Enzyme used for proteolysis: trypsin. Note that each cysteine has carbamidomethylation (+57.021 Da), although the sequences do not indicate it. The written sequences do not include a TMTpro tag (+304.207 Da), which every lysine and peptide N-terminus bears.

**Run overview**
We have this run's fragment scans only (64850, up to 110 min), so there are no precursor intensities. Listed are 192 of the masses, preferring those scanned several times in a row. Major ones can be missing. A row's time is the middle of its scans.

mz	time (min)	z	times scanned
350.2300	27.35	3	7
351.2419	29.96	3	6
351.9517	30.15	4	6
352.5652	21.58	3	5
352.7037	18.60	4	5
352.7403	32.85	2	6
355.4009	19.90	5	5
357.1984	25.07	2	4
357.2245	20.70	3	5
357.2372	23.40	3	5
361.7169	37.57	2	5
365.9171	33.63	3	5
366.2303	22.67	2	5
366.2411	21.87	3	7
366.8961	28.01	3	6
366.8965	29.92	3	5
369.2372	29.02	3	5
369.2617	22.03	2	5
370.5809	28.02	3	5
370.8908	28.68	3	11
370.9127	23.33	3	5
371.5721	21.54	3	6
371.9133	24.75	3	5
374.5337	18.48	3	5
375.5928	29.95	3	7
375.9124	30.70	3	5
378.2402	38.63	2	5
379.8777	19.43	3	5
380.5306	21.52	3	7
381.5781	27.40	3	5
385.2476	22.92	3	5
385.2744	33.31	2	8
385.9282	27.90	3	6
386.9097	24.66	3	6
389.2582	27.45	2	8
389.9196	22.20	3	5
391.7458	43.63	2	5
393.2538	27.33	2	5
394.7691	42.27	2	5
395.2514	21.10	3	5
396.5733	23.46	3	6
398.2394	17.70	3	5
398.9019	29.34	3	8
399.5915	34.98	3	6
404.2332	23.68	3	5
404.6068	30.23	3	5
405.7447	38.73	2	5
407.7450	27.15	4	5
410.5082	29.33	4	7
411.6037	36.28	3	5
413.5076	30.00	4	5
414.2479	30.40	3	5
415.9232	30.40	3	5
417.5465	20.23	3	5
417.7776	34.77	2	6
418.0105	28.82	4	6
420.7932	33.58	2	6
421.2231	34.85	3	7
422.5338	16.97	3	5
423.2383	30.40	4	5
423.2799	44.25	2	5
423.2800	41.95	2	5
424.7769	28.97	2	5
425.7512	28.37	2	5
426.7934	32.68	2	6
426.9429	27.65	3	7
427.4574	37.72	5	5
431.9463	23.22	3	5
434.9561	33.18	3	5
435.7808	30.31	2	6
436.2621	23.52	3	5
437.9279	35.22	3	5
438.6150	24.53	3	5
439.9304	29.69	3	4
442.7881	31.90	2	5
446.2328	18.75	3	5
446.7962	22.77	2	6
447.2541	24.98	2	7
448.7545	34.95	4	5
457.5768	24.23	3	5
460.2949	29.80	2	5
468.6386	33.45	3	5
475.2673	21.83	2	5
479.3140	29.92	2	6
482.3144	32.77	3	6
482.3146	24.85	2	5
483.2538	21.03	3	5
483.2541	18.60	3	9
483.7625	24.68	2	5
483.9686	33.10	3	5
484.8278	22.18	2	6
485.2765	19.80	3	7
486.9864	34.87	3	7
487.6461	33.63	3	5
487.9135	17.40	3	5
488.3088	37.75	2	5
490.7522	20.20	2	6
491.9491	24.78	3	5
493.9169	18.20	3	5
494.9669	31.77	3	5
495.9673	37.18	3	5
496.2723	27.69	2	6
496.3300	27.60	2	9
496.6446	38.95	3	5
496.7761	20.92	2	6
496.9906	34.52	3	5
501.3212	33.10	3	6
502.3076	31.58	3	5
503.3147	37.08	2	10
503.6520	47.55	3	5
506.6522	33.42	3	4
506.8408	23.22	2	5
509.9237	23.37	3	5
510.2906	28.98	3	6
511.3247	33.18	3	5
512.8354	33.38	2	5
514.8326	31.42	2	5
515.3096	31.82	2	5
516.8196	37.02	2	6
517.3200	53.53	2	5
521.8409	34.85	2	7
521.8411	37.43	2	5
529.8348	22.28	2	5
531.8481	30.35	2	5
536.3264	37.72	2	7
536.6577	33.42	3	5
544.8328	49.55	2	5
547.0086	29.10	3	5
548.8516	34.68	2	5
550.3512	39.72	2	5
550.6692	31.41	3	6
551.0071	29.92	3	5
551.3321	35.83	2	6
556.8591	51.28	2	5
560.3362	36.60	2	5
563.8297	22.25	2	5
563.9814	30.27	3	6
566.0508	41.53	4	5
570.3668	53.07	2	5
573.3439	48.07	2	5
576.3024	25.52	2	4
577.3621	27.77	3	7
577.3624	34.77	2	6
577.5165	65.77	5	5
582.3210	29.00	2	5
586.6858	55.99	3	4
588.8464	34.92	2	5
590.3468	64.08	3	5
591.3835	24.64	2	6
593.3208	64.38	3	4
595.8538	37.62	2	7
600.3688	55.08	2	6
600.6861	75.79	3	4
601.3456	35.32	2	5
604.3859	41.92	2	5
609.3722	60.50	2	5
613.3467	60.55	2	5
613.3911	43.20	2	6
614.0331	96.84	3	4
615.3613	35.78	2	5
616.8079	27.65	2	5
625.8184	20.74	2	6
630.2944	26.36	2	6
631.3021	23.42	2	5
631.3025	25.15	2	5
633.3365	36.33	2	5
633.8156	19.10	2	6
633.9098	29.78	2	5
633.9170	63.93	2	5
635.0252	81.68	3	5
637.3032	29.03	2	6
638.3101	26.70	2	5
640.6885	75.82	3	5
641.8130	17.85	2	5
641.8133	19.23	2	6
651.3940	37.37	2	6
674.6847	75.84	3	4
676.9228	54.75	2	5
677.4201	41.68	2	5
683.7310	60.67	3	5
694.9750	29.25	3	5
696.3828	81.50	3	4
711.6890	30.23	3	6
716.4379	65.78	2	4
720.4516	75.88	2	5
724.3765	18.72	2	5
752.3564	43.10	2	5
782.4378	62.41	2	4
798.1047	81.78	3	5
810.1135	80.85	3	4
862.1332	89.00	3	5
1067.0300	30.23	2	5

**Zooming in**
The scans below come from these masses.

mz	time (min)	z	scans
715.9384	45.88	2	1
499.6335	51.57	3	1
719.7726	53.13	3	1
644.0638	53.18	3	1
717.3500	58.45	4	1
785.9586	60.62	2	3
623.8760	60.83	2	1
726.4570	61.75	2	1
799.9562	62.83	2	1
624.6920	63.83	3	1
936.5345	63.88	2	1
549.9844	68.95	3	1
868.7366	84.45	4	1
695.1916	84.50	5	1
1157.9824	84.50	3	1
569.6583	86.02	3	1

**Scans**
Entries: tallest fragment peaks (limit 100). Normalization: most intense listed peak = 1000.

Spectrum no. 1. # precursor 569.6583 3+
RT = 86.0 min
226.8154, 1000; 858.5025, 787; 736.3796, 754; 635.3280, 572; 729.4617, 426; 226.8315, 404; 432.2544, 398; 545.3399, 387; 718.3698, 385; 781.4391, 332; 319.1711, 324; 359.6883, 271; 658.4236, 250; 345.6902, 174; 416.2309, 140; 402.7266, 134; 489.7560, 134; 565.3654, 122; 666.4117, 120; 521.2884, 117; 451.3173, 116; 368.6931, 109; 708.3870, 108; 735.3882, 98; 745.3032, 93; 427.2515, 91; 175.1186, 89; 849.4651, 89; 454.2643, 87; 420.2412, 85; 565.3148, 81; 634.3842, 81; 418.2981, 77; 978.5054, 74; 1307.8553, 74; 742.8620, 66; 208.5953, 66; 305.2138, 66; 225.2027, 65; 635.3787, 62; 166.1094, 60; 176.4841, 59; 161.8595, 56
Putative peptide: DTNTIEALILGSR
Conf.: 0.99
Lower-ranked matches: none in contention
Fragment matches: 175.1186 is y1, 319.1711 is y3, 432.2544 is y4, 545.3399 is y5, 658.4236 is y6, 729.4617 is y7, 858.5025 is y8, 420.2412 is b1, 521.2884 is b2, 635.3280 is b3, 736.3796 is b4, 849.4651 is b5, 978.5054 is b6, 718.3698 is b4-H2O, 708.3870 is a4, 427.2515 is int. IEAL, 305.2138 is intact tag

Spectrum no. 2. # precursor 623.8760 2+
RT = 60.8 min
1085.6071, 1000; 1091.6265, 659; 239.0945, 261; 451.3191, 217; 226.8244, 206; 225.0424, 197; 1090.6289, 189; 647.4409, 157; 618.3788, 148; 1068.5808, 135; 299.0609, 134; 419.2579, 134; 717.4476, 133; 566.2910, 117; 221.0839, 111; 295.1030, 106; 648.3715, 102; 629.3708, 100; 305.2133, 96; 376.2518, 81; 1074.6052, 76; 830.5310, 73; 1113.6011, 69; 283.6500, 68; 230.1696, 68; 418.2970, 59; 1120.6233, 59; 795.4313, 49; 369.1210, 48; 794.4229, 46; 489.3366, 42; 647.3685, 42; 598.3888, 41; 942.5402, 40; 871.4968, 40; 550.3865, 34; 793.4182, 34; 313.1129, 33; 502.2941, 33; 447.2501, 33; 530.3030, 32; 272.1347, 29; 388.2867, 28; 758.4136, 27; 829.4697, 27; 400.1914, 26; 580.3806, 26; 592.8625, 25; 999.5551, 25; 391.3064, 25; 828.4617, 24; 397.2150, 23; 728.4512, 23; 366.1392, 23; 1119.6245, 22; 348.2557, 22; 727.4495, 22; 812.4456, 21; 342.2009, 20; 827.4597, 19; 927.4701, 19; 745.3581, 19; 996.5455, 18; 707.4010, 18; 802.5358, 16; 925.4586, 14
Putative peptide: ALEVLQNR
Conf.: 0.90
Lower-ranked matches: none in contention
Fragment matches: 530.3030 is y4, 629.3708 is y5, 758.4136 is y6, 871.4968 is y7, 376.2518 is b1, 489.3366 is b2, 618.3788 is b3, 717.4476 is b4, 830.5310 is b5, 272.1347 is y2-NH3, 400.1914 is y3-NH3, 348.2557 is a1, 802.5358 is a5, 305.2133 is intact tag

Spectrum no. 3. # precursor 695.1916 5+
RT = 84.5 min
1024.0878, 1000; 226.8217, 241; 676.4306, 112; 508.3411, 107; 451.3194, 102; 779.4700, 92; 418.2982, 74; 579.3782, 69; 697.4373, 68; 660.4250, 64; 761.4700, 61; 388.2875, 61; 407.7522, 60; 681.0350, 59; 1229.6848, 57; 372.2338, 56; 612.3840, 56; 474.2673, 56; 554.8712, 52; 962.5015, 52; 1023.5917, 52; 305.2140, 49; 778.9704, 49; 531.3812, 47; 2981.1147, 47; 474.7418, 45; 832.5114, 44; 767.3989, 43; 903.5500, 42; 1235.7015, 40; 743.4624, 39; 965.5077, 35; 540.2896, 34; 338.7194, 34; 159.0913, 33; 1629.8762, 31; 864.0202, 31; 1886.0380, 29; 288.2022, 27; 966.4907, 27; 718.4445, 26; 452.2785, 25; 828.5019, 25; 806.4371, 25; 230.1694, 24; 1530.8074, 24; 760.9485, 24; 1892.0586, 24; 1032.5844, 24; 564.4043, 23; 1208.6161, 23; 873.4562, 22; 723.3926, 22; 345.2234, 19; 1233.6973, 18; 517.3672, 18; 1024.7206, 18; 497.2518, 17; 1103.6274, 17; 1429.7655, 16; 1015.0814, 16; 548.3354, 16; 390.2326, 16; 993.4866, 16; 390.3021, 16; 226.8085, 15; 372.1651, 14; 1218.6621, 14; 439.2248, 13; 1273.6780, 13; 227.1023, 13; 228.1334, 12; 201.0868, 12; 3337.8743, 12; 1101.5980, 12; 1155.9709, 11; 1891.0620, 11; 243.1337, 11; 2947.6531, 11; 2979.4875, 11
Putative peptide: IIETAAEGENINWAVYGLDKPAGK
Conf.: 0.99
Lower-ranked matches: none in contention
Fragment matches: 451.3194 is y1, 508.3411 is y2, 579.3782 is y3, 676.4306 is y4, 338.7194 is y4^2, 554.8712 is y5^2, 612.3840 is y6^2, 697.4373 is y8^2, 778.9704 is y9^2, 828.5019 is y10^2, 864.0202 is y11^2, 418.2982 is b1, 531.3812 is b2, 660.4250 is b3, 761.4700 is b4, 832.5114 is b5, 903.5500 is b6, 1032.5844 is b7, 1218.6621 is b9, 743.4624 is b4-H2O, 390.3021 is a1, 372.1651 is int. NWA, 718.4445 is int. GLDK, 159.0913 is W immonium, 305.2140 is intact tag, 779.4700 is y9^2 iso1

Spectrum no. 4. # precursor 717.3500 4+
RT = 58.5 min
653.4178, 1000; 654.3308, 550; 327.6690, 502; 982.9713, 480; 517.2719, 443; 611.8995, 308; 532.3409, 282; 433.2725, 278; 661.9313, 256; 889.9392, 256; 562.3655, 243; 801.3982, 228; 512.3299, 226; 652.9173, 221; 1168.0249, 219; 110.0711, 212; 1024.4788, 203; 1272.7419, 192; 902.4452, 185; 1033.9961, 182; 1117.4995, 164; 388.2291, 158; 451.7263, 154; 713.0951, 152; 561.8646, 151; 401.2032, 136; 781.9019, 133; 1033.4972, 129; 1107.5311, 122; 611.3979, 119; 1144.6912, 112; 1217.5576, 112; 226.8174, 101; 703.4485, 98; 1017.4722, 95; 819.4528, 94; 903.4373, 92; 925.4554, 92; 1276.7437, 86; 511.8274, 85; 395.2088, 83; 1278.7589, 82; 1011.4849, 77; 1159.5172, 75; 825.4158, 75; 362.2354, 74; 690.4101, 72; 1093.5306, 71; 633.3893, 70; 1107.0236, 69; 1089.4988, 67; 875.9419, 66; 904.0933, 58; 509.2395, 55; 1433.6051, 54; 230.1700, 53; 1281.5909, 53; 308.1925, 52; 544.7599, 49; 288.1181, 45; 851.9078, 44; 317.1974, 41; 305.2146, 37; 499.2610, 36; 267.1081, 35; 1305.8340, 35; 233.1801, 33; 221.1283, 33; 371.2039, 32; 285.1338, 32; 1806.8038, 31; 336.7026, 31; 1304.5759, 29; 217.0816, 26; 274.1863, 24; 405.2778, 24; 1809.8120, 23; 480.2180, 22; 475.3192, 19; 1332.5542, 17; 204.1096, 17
Putative peptide: GAVTGETEDRIESEADTFHENVR
Conf.: 0.99
Lower-ranked matches: none in contention
Fragment matches: 274.1863 is y2, 388.2291 is y3, 517.2719 is y4, 654.3308 is y5, 327.6690 is y5^2, 801.3982 is y6, 401.2032 is y6^2, 902.4452 is y7, 451.7263 is y7^2, 1017.4722 is y8, 509.2395 is y8^2, 544.7599 is y9^2, 1217.5576 is y10, 1304.5759 is y11, 851.9078 is y14^2, 1117.4995 is y19^2, 1168.0249 is y20^2, 362.2354 is b1, 433.2725 is b2, 532.3409 is b3, 633.3893 is b4, 690.4101 is b5, 819.4528 is b6, 781.9019 is b12^2, 825.4158 is b13^2, 889.9392 is b14^2, 925.4554 is b15^2, 982.9713 is b16^2, 1033.4972 is b17^2, 1107.0236 is b18^2, 371.2039 is y3-NH3, 499.2610 is y4-H2O, 1159.5172 is y20-NH3^2, 405.2778 is a2, 713.0951 is precursor-NH3^4, 217.0816 is int. ES, 267.1081 is int. HE, 285.1338 is int. FH, 288.1181 is int. TGE, 480.2180 is int. HENV, 110.0711 is H immonium, 305.2146 is intact tag, 1033.9961 is b17^2 iso1, 1107.5311 is b18^2 iso1

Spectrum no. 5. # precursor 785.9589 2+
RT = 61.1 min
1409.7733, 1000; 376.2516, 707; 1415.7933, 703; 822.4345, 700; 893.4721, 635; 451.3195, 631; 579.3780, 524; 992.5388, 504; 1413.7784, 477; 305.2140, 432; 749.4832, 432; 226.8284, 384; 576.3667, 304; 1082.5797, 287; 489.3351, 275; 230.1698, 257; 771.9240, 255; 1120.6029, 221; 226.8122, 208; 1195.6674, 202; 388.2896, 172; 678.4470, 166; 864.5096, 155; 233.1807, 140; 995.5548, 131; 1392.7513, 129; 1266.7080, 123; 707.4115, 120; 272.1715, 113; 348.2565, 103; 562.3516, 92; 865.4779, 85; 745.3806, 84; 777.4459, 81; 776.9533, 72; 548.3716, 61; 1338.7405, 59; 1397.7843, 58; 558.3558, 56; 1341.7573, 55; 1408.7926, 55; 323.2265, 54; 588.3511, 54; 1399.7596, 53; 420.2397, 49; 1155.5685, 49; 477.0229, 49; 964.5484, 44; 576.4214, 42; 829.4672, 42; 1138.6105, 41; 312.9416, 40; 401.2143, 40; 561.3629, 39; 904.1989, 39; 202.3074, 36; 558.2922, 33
Putative peptide: ALSMDAVQK
Conf.: 0.99
Lower-ranked matches: none in contention
Fragment matches: 451.3195 is y1, 579.3780 is y2, 678.4470 is y3, 749.4832 is y4, 864.5096 is y5, 995.5548 is y6, 1082.5797 is y7, 1195.6674 is y8, 376.2516 is b1, 489.3351 is b2, 576.3667 is b3, 707.4115 is b4, 822.4345 is b5, 893.4721 is b6, 992.5388 is b7, 1120.6029 is b8, 562.3516 is y2-NH3, 558.3558 is b3-H2O, 348.2565 is a1, 548.3716 is a3, 865.4779 is a6, 964.5484 is a7, 776.9533 is precursor-H2O^2, 777.4459 is precursor-NH3^2, 305.2140 is intact tag

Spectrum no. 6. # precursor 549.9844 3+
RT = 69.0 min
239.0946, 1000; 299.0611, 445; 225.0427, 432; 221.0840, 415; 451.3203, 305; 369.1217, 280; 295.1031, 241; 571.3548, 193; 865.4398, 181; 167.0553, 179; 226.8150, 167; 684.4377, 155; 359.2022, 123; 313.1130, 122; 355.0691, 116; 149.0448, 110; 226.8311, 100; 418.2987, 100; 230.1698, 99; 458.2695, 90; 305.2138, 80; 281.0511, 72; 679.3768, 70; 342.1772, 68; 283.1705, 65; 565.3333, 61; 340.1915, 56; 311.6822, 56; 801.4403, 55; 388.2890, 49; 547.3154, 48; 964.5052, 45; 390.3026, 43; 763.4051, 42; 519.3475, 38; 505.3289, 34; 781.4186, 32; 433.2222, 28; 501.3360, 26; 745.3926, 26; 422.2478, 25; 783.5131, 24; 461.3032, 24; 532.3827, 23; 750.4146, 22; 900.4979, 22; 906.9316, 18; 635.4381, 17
Putative peptide: IM(+15.99)GGADVILVPSR
Conf.: 0.99
Lower-ranked matches: none in contention
Fragment matches: 359.2022 is y3, 458.2695 is y4, 571.3548 is y5, 684.4377 is y6, 783.5131 is y7, 418.2987 is b1, 565.3333 is b2, 679.3768 is b4, 750.4146 is b5, 865.4398 is b6, 964.5052 is b7, 342.1772 is y3-NH3, 501.3360 is b2-CH4SO, 547.3154 is b2-H2O, 801.4403 is b6-CH4SO, 390.3026 is a1, 305.2138 is intact tag

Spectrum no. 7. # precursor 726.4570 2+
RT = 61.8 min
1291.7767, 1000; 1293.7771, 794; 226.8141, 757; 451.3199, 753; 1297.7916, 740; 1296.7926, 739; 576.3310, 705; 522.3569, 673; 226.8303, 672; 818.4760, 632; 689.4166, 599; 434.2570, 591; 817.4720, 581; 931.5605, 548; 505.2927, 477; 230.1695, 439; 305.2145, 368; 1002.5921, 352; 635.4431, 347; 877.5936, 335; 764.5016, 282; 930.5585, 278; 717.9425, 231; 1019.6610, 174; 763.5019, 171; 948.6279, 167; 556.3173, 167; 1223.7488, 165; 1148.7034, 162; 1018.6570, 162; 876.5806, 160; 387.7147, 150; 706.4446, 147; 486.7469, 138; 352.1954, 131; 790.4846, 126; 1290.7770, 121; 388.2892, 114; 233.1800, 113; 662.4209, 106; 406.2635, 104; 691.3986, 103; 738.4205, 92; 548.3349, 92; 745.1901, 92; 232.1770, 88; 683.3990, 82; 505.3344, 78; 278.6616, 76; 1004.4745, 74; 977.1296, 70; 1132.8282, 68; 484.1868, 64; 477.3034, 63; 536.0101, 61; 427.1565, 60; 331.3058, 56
Putative peptide: EAALQLAK
Conf.: 0.95
Lower-ranked matches: none in contention
Fragment matches: 451.3199 is y1, 522.3569 is y2, 635.4431 is y3, 763.5019 is y4, 876.5806 is y5, 1018.6570 is y7, 434.2570 is b1, 505.2927 is b2, 576.3310 is b3, 689.4166 is b4, 817.4720 is b5, 930.5585 is b6, 505.3344 is y2-NH3, 406.2635 is a1, 477.3034 is a2, 548.3349 is a3, 717.9425 is precursor-NH3^2, 305.2145 is intact tag, 1019.6610 is y7 iso1

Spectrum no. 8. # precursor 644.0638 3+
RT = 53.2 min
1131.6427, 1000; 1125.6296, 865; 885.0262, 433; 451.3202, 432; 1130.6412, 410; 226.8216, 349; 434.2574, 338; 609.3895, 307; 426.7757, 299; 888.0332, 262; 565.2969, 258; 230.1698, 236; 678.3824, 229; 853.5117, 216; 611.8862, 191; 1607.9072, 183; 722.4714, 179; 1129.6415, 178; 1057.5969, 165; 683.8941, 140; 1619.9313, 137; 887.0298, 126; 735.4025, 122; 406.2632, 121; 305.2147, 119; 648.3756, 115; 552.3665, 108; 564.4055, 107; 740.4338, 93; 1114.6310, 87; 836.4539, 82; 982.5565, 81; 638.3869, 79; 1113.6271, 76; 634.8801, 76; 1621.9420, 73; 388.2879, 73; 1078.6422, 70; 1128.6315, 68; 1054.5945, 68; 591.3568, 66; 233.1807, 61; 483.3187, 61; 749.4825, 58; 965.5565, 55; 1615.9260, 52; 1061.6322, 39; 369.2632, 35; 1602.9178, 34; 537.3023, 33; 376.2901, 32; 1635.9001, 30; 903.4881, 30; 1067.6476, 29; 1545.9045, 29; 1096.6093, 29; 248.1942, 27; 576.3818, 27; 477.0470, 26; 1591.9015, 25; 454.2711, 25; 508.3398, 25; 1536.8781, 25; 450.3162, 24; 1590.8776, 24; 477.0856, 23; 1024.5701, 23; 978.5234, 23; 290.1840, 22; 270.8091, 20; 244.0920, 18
Putative peptide: KDISENALK
Conf.: 0.99
Lower-ranked matches: none in contention
Fragment matches: 451.3202 is y1, 564.4055 is y2, 749.4825 is y4, 965.5565 is y6, 1078.6422 is y7, 369.2632 is b1^2, 426.7757 is b2^2, 483.3187 is b3^2, 591.3568 is b5^2, 648.3756 is b6^2, 683.8941 is b7^2, 740.4338 is b8^2, 638.3869 is precursor-NH3^3, 305.2147 is intact tag

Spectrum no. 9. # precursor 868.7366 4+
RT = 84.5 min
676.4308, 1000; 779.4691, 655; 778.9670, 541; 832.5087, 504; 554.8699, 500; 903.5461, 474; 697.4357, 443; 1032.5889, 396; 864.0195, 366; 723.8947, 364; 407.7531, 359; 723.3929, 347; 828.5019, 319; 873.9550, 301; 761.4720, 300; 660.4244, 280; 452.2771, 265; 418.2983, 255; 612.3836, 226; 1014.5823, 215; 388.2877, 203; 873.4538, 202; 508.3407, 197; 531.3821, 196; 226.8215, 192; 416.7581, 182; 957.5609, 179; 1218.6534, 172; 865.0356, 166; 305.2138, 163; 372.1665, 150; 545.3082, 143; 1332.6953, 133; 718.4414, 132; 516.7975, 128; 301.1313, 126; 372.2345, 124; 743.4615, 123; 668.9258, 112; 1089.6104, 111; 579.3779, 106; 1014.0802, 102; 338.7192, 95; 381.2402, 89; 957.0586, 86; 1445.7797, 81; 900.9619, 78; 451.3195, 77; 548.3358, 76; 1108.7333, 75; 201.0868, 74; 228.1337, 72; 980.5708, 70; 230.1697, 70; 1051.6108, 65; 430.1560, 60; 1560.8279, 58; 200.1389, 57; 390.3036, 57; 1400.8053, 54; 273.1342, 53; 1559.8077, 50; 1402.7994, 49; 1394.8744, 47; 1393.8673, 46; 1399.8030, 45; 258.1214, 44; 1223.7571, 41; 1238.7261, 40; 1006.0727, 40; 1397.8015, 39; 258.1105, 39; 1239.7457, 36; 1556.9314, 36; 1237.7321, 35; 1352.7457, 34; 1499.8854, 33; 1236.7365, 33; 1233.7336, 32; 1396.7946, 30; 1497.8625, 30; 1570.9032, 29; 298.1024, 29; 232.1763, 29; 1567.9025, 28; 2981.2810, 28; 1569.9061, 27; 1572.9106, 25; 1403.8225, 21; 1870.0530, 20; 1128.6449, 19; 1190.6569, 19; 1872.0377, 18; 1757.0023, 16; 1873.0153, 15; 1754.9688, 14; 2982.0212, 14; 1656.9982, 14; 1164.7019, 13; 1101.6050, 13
The same neutral mass as scan 3, at another charge and at about the same time. The peaks in common include that scan's y4, y4^2, y5^2, y6^2, y8^2, y9^2, y10^2 and y11^2.
Putative peptide: IIETAAEGENINWAVYGLDKPAGK
Conf.: 0.99
Lower-ranked matches: none in contention
Fragment matches: 451.3195 is y1, 508.3407 is y2, 579.3779 is y3, 676.4308 is y4, 338.7192 is y4^2, 1108.7333 is y5, 554.8699 is y5^2, 1223.7571 is y6, 612.3836 is y6^2, 668.9258 is y7^2, 1393.8673 is y8, 697.4357 is y8^2, 1556.9314 is y9, 778.9670 is y9^2, 828.5019 is y10^2, 864.0195 is y11^2, 957.0586 is y12^2, 1014.0802 is y13^2, 418.2983 is b1, 531.3821 is b2, 660.4244 is b3, 761.4720 is b4, 832.5087 is b5, 903.5461 is b6, 1032.5889 is b7, 1089.6104 is b8, 1218.6534 is b9, 1332.6953 is b10, 1445.7797 is b11, 743.4615 is b4-H2O, 1014.5823 is b7-H2O, 390.3036 is a1, 1190.6569 is a9, 200.1389 is int. NI-CO, 201.0868 is int. AE, 228.1337 is int. NI, 258.1105 is int. AEG, 258.1214 is int. WA, 273.1342 is int. NW-CO, 301.1313 is int. NW, 372.1665 is int. NWA, 430.1560 is int. EGEN, 548.3358 is int. DK, 718.4414 is int. GLDK, 305.2138 is intact tag, 779.4691 is y9^2 iso1, 957.5609 is y12^2 iso1, 1394.8744 is y8 iso1

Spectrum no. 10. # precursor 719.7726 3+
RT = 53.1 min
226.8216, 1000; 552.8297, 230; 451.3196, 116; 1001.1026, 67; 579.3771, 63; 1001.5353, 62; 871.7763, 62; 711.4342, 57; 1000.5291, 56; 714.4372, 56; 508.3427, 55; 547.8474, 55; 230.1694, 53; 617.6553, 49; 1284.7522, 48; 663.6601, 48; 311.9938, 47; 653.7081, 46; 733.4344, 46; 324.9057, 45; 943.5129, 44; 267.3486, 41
Putative peptide: no reliable match

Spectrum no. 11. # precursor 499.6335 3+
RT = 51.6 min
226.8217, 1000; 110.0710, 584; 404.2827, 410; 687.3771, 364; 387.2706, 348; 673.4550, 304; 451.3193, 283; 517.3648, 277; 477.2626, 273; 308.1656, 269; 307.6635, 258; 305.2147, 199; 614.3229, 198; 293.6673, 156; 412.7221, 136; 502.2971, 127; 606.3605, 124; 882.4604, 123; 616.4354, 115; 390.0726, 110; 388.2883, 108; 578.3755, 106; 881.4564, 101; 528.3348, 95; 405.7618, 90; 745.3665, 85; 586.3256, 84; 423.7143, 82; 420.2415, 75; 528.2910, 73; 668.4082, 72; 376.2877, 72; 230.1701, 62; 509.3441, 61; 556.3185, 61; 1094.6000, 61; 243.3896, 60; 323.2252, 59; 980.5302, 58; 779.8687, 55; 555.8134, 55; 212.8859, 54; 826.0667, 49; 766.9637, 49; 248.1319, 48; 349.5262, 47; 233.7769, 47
Putative peptide: VIVGHGQN(+0.98)LVR
Conf.: 0.99
Lower-ranked matches: none in contention
Fragment matches: 387.2706 is y3, 502.2971 is y4, 687.3771 is y6, 412.7221 is y7^2, 881.4564 is y8, 980.5302 is y9, 404.2827 is b1, 517.3648 is b2, 616.4354 is b3, 673.4550 is b4, 405.7618 is b5^2, 555.8134 is b8^2, 376.2877 is a1, 110.0710 is H immonium, 305.2147 is intact tag, 556.3185 is b8^2 iso1

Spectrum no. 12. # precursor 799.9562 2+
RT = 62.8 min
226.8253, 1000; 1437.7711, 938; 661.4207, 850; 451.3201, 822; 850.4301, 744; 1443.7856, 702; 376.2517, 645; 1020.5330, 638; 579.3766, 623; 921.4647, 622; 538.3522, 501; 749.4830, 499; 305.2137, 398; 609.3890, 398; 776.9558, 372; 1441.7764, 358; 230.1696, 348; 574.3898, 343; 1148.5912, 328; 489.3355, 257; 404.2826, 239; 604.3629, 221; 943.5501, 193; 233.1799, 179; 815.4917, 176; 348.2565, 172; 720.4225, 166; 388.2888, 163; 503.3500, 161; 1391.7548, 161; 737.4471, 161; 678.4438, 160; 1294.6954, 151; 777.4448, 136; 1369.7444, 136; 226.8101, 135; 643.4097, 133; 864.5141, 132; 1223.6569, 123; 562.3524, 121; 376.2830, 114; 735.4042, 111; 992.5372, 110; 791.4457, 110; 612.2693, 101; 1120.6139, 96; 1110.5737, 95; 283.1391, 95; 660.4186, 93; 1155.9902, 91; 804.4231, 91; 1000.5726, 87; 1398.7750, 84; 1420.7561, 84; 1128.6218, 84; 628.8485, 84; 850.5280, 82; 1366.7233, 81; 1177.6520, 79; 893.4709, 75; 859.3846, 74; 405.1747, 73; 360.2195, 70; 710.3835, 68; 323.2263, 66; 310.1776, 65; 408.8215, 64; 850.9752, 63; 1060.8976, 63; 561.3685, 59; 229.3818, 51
Against scan 5, the neutral mass is about 27.99 Da heavier. The peaks in common include scan 5's b1, b2, y1, y2, y3, y4 and y5. Shifted by that mass: that scan's b3 to 604.3629, b4 to 735.4042, b5 to 850.4301, b6 to 921.4647, b7 to 1020.5330.
Putative peptide: ALS(+27.99)MDAVQK
Conf.: 0.90
Lower-ranked matches: none in contention
Fragment matches: 451.3201 is y1, 579.3766 is y2, 678.4438 is y3, 749.4830 is y4, 864.5141 is y5, 1110.5737 is y7, 1223.6569 is y8, 376.2517 is b1, 489.3355 is b2, 604.3629 is b3, 735.4042 is b4, 850.4301 is b5, 921.4647 is b6, 1020.5330 is b7, 1148.5912 is b8, 561.3685 is y2-H2O, 562.3524 is y2-NH3, 661.4207 is y3-NH3, 348.2565 is a1, 893.4709 is a6, 992.5372 is a7, 791.4457 is precursor-NH3^2, 305.2137 is intact tag

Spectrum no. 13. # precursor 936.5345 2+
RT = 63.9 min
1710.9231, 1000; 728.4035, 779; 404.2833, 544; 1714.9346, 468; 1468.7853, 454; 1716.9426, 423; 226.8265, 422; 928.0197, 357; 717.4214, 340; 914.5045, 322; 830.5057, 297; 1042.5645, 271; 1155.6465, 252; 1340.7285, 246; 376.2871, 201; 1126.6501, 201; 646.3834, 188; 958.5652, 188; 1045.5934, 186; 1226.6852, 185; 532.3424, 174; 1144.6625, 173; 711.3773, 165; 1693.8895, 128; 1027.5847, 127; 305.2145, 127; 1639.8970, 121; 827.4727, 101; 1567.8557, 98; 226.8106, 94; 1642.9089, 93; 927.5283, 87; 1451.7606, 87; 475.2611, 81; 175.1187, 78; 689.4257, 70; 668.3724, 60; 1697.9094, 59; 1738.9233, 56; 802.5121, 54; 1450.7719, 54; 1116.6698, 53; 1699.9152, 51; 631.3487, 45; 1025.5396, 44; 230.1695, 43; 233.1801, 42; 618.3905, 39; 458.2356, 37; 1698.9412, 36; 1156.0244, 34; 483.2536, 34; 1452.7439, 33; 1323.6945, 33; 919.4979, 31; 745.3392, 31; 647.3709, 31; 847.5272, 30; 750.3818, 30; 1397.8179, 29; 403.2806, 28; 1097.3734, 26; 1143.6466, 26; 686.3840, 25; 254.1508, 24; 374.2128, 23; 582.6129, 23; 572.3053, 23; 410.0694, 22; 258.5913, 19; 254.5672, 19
Putative peptide: VQNALQSVPGVTQAR
Conf.: 0.99
Lower-ranked matches: none in contention
Fragment matches: 175.1187 is y1, 374.2128 is y3, 475.2611 is y4, 631.3487 is y6, 728.4035 is y7, 827.4727 is y8, 914.5045 is y9, 1042.5645 is y10, 1155.6465 is y11, 1226.6852 is y12, 1340.7285 is y13, 1468.7853 is y14, 404.2833 is b1, 532.3424 is b2, 646.3834 is b3, 717.4214 is b4, 830.5057 is b5, 958.5652 is b6, 1045.5934 is b7, 1144.6625 is b8, 1397.8179 is b11, 458.2356 is y4-NH3, 711.3773 is y7-NH3, 1025.5396 is y10-NH3, 1323.6945 is y13-NH3, 1450.7719 is y14-H2O, 1451.7606 is y14-NH3, 1027.5847 is b7-H2O, 1126.6501 is b8-H2O, 376.2871 is a1, 618.3905 is a3, 689.4257 is a4, 802.5121 is a5, 1116.6698 is a8, 927.5283 is precursor-H2O^2, 928.0197 is precursor-NH3^2, 254.1508 is int. VPG, 483.2536 is int. PGVTQ, 305.2145 is intact tag

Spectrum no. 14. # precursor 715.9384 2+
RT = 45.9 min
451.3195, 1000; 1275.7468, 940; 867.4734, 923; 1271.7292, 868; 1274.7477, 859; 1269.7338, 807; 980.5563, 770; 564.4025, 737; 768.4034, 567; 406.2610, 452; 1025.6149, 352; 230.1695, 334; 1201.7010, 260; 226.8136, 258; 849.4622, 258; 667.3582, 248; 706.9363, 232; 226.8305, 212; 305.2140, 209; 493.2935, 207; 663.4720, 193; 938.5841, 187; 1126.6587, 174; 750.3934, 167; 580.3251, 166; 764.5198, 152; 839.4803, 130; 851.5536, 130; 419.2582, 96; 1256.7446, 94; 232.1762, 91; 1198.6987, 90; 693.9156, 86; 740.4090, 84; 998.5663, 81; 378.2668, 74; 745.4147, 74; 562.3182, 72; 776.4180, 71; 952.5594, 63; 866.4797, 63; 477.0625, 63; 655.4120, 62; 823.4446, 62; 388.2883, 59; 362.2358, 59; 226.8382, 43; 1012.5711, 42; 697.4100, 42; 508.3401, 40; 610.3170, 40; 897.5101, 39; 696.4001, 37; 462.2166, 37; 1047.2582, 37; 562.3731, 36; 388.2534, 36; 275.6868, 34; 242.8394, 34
Putative peptide: TSSSTVIK
Conf.: 0.99
Lower-ranked matches: none in contention
Fragment matches: 451.3195 is y1, 564.4025 is y2, 663.4720 is y3, 764.5198 is y4, 851.5536 is y5, 938.5841 is y6, 1025.6149 is y7, 406.2610 is b1, 493.2935 is b2, 580.3251 is b3, 667.3582 is b4, 768.4034 is b5, 867.4734 is b6, 980.5563 is b7, 562.3182 is b3-H2O, 750.3934 is b5-H2O, 849.4622 is b6-H2O, 378.2668 is a1, 740.4090 is a5, 839.4803 is a6, 952.5594 is a7, 706.9363 is precursor-H2O^2, 305.2140 is intact tag

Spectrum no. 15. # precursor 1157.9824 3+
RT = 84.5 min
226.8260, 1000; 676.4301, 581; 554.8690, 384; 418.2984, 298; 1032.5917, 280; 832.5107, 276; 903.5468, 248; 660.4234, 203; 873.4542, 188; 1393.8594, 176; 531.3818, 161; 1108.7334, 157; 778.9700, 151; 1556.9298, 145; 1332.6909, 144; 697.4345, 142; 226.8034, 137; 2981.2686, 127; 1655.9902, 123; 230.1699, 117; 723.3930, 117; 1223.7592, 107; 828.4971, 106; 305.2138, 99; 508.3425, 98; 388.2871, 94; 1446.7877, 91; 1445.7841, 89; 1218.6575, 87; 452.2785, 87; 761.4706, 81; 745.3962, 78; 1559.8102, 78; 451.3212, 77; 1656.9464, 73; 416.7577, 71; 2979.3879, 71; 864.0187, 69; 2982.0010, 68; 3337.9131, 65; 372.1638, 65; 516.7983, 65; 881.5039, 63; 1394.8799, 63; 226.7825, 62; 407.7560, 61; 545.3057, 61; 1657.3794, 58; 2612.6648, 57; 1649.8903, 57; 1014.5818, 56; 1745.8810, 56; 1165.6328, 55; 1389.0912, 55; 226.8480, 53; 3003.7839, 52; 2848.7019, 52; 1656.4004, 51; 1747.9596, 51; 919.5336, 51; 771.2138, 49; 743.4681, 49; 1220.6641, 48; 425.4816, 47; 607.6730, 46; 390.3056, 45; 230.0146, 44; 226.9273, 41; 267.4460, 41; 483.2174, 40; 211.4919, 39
The same neutral mass as scan 3, in a different charge state and at about the same time. Shared peaks include scan 3's y1, y2, y4, y5^2, y8^2, y9^2, y10^2 and y11^2.
Putative peptide: IIETAAEGENINWAVYGLDKPAGK
Conf.: 0.99
Lower-ranked matches: none in contention
Fragment matches: 451.3212 is y1, 508.3425 is y2, 676.4301 is y4, 1108.7334 is y5, 554.8690 is y5^2, 1223.7592 is y6, 1393.8594 is y8, 697.4345 is y8^2, 1556.9298 is y9, 778.9700 is y9^2, 1655.9902 is y10, 828.4971 is y10^2, 864.0187 is y11^2, 1220.6641 is y17^2, 418.2984 is b1, 531.3818 is b2, 660.4234 is b3, 761.4706 is b4, 832.5107 is b5, 903.5468 is b6, 1032.5917 is b7, 1218.6575 is b9, 1332.6909 is b10, 1445.7841 is b11, 1559.8102 is b12, 1745.8810 is b13, 743.4681 is b4-H2O, 1014.5818 is b7-H2O, 390.3056 is a1, 372.1638 is int. NWA, 305.2138 is intact tag, 1446.7877 is b11 iso1

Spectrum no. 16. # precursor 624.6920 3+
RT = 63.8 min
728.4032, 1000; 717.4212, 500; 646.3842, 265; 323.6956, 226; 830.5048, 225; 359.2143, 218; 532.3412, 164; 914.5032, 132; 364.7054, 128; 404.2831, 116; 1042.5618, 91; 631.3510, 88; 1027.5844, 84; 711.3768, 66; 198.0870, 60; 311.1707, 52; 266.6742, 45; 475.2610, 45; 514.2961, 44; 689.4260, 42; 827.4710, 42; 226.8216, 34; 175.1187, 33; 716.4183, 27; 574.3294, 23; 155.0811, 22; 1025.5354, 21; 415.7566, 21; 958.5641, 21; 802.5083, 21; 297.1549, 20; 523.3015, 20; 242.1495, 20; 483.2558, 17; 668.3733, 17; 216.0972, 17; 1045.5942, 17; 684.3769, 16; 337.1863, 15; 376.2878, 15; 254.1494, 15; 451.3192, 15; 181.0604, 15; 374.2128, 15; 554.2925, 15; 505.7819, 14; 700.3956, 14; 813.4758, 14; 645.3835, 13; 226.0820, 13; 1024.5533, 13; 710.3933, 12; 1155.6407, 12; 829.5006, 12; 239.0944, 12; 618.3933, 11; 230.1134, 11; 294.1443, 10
The same neutral mass as scan 13, in a different charge state and at about the same time. Shared peaks include scan 13's y3, y4, y6, y7, y8, y9, y10 and y11.
Putative peptide: VQNALQSVPGVTQAR
Conf.: 0.99
Lower-ranked matches: none in contention
Fragment matches: 175.1187 is y1, 374.2128 is y3, 475.2610 is y4, 574.3294 is y5, 631.3510 is y6, 728.4032 is y7, 364.7054 is y7^2, 827.4710 is y8, 914.5032 is y9, 1042.5618 is y10, 1155.6407 is y11, 404.2831 is b1, 532.3412 is b2, 646.3842 is b3, 717.4212 is b4, 830.5048 is b5, 958.5641 is b6, 1045.5942 is b7, 710.3933 is y7-H2O, 711.3768 is y7-NH3, 1024.5533 is y10-H2O, 1025.5354 is y10-NH3, 700.3956 is b4-NH3, 813.4758 is b5-NH3, 1027.5844 is b7-H2O, 376.2878 is a1, 618.3933 is a3, 689.4260 is a4, 802.5083 is a5, 155.0811 is int. PG, 198.0870 is int. QS-H2O, 216.0972 is int. QS, 230.1134 is int. TQ, 242.1495 is int. LQ, 254.1494 is int. VPG, 483.2558 is int. PGVTQ, 554.2925 is int. PGVTQA

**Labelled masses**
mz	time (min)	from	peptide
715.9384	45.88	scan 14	TSSSTVIK
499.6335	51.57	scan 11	VIVGHGQN(+0.98)LVR
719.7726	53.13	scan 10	no label
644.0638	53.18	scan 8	KDISENALK
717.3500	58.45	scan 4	GAVTGETEDRIESEADTFHENVR
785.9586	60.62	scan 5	ALSMDAVQK
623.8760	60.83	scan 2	ALEVLQNR
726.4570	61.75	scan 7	EAALQLAK
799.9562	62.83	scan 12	ALS(+27.99)MDAVQK
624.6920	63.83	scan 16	VQNALQSVPGVTQAR
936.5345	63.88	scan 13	VQNALQSVPGVTQAR
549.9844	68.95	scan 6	IM(+15.99)GGADVILVPSR
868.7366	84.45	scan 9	IIETAAEGENINWAVYGLDKPAGK
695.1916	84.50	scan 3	IIETAAEGENINWAVYGLDKPAGK
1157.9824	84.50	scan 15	IIETAAEGENINWAVYGLDKPAGK
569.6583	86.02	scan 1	DTNTIEALILGSR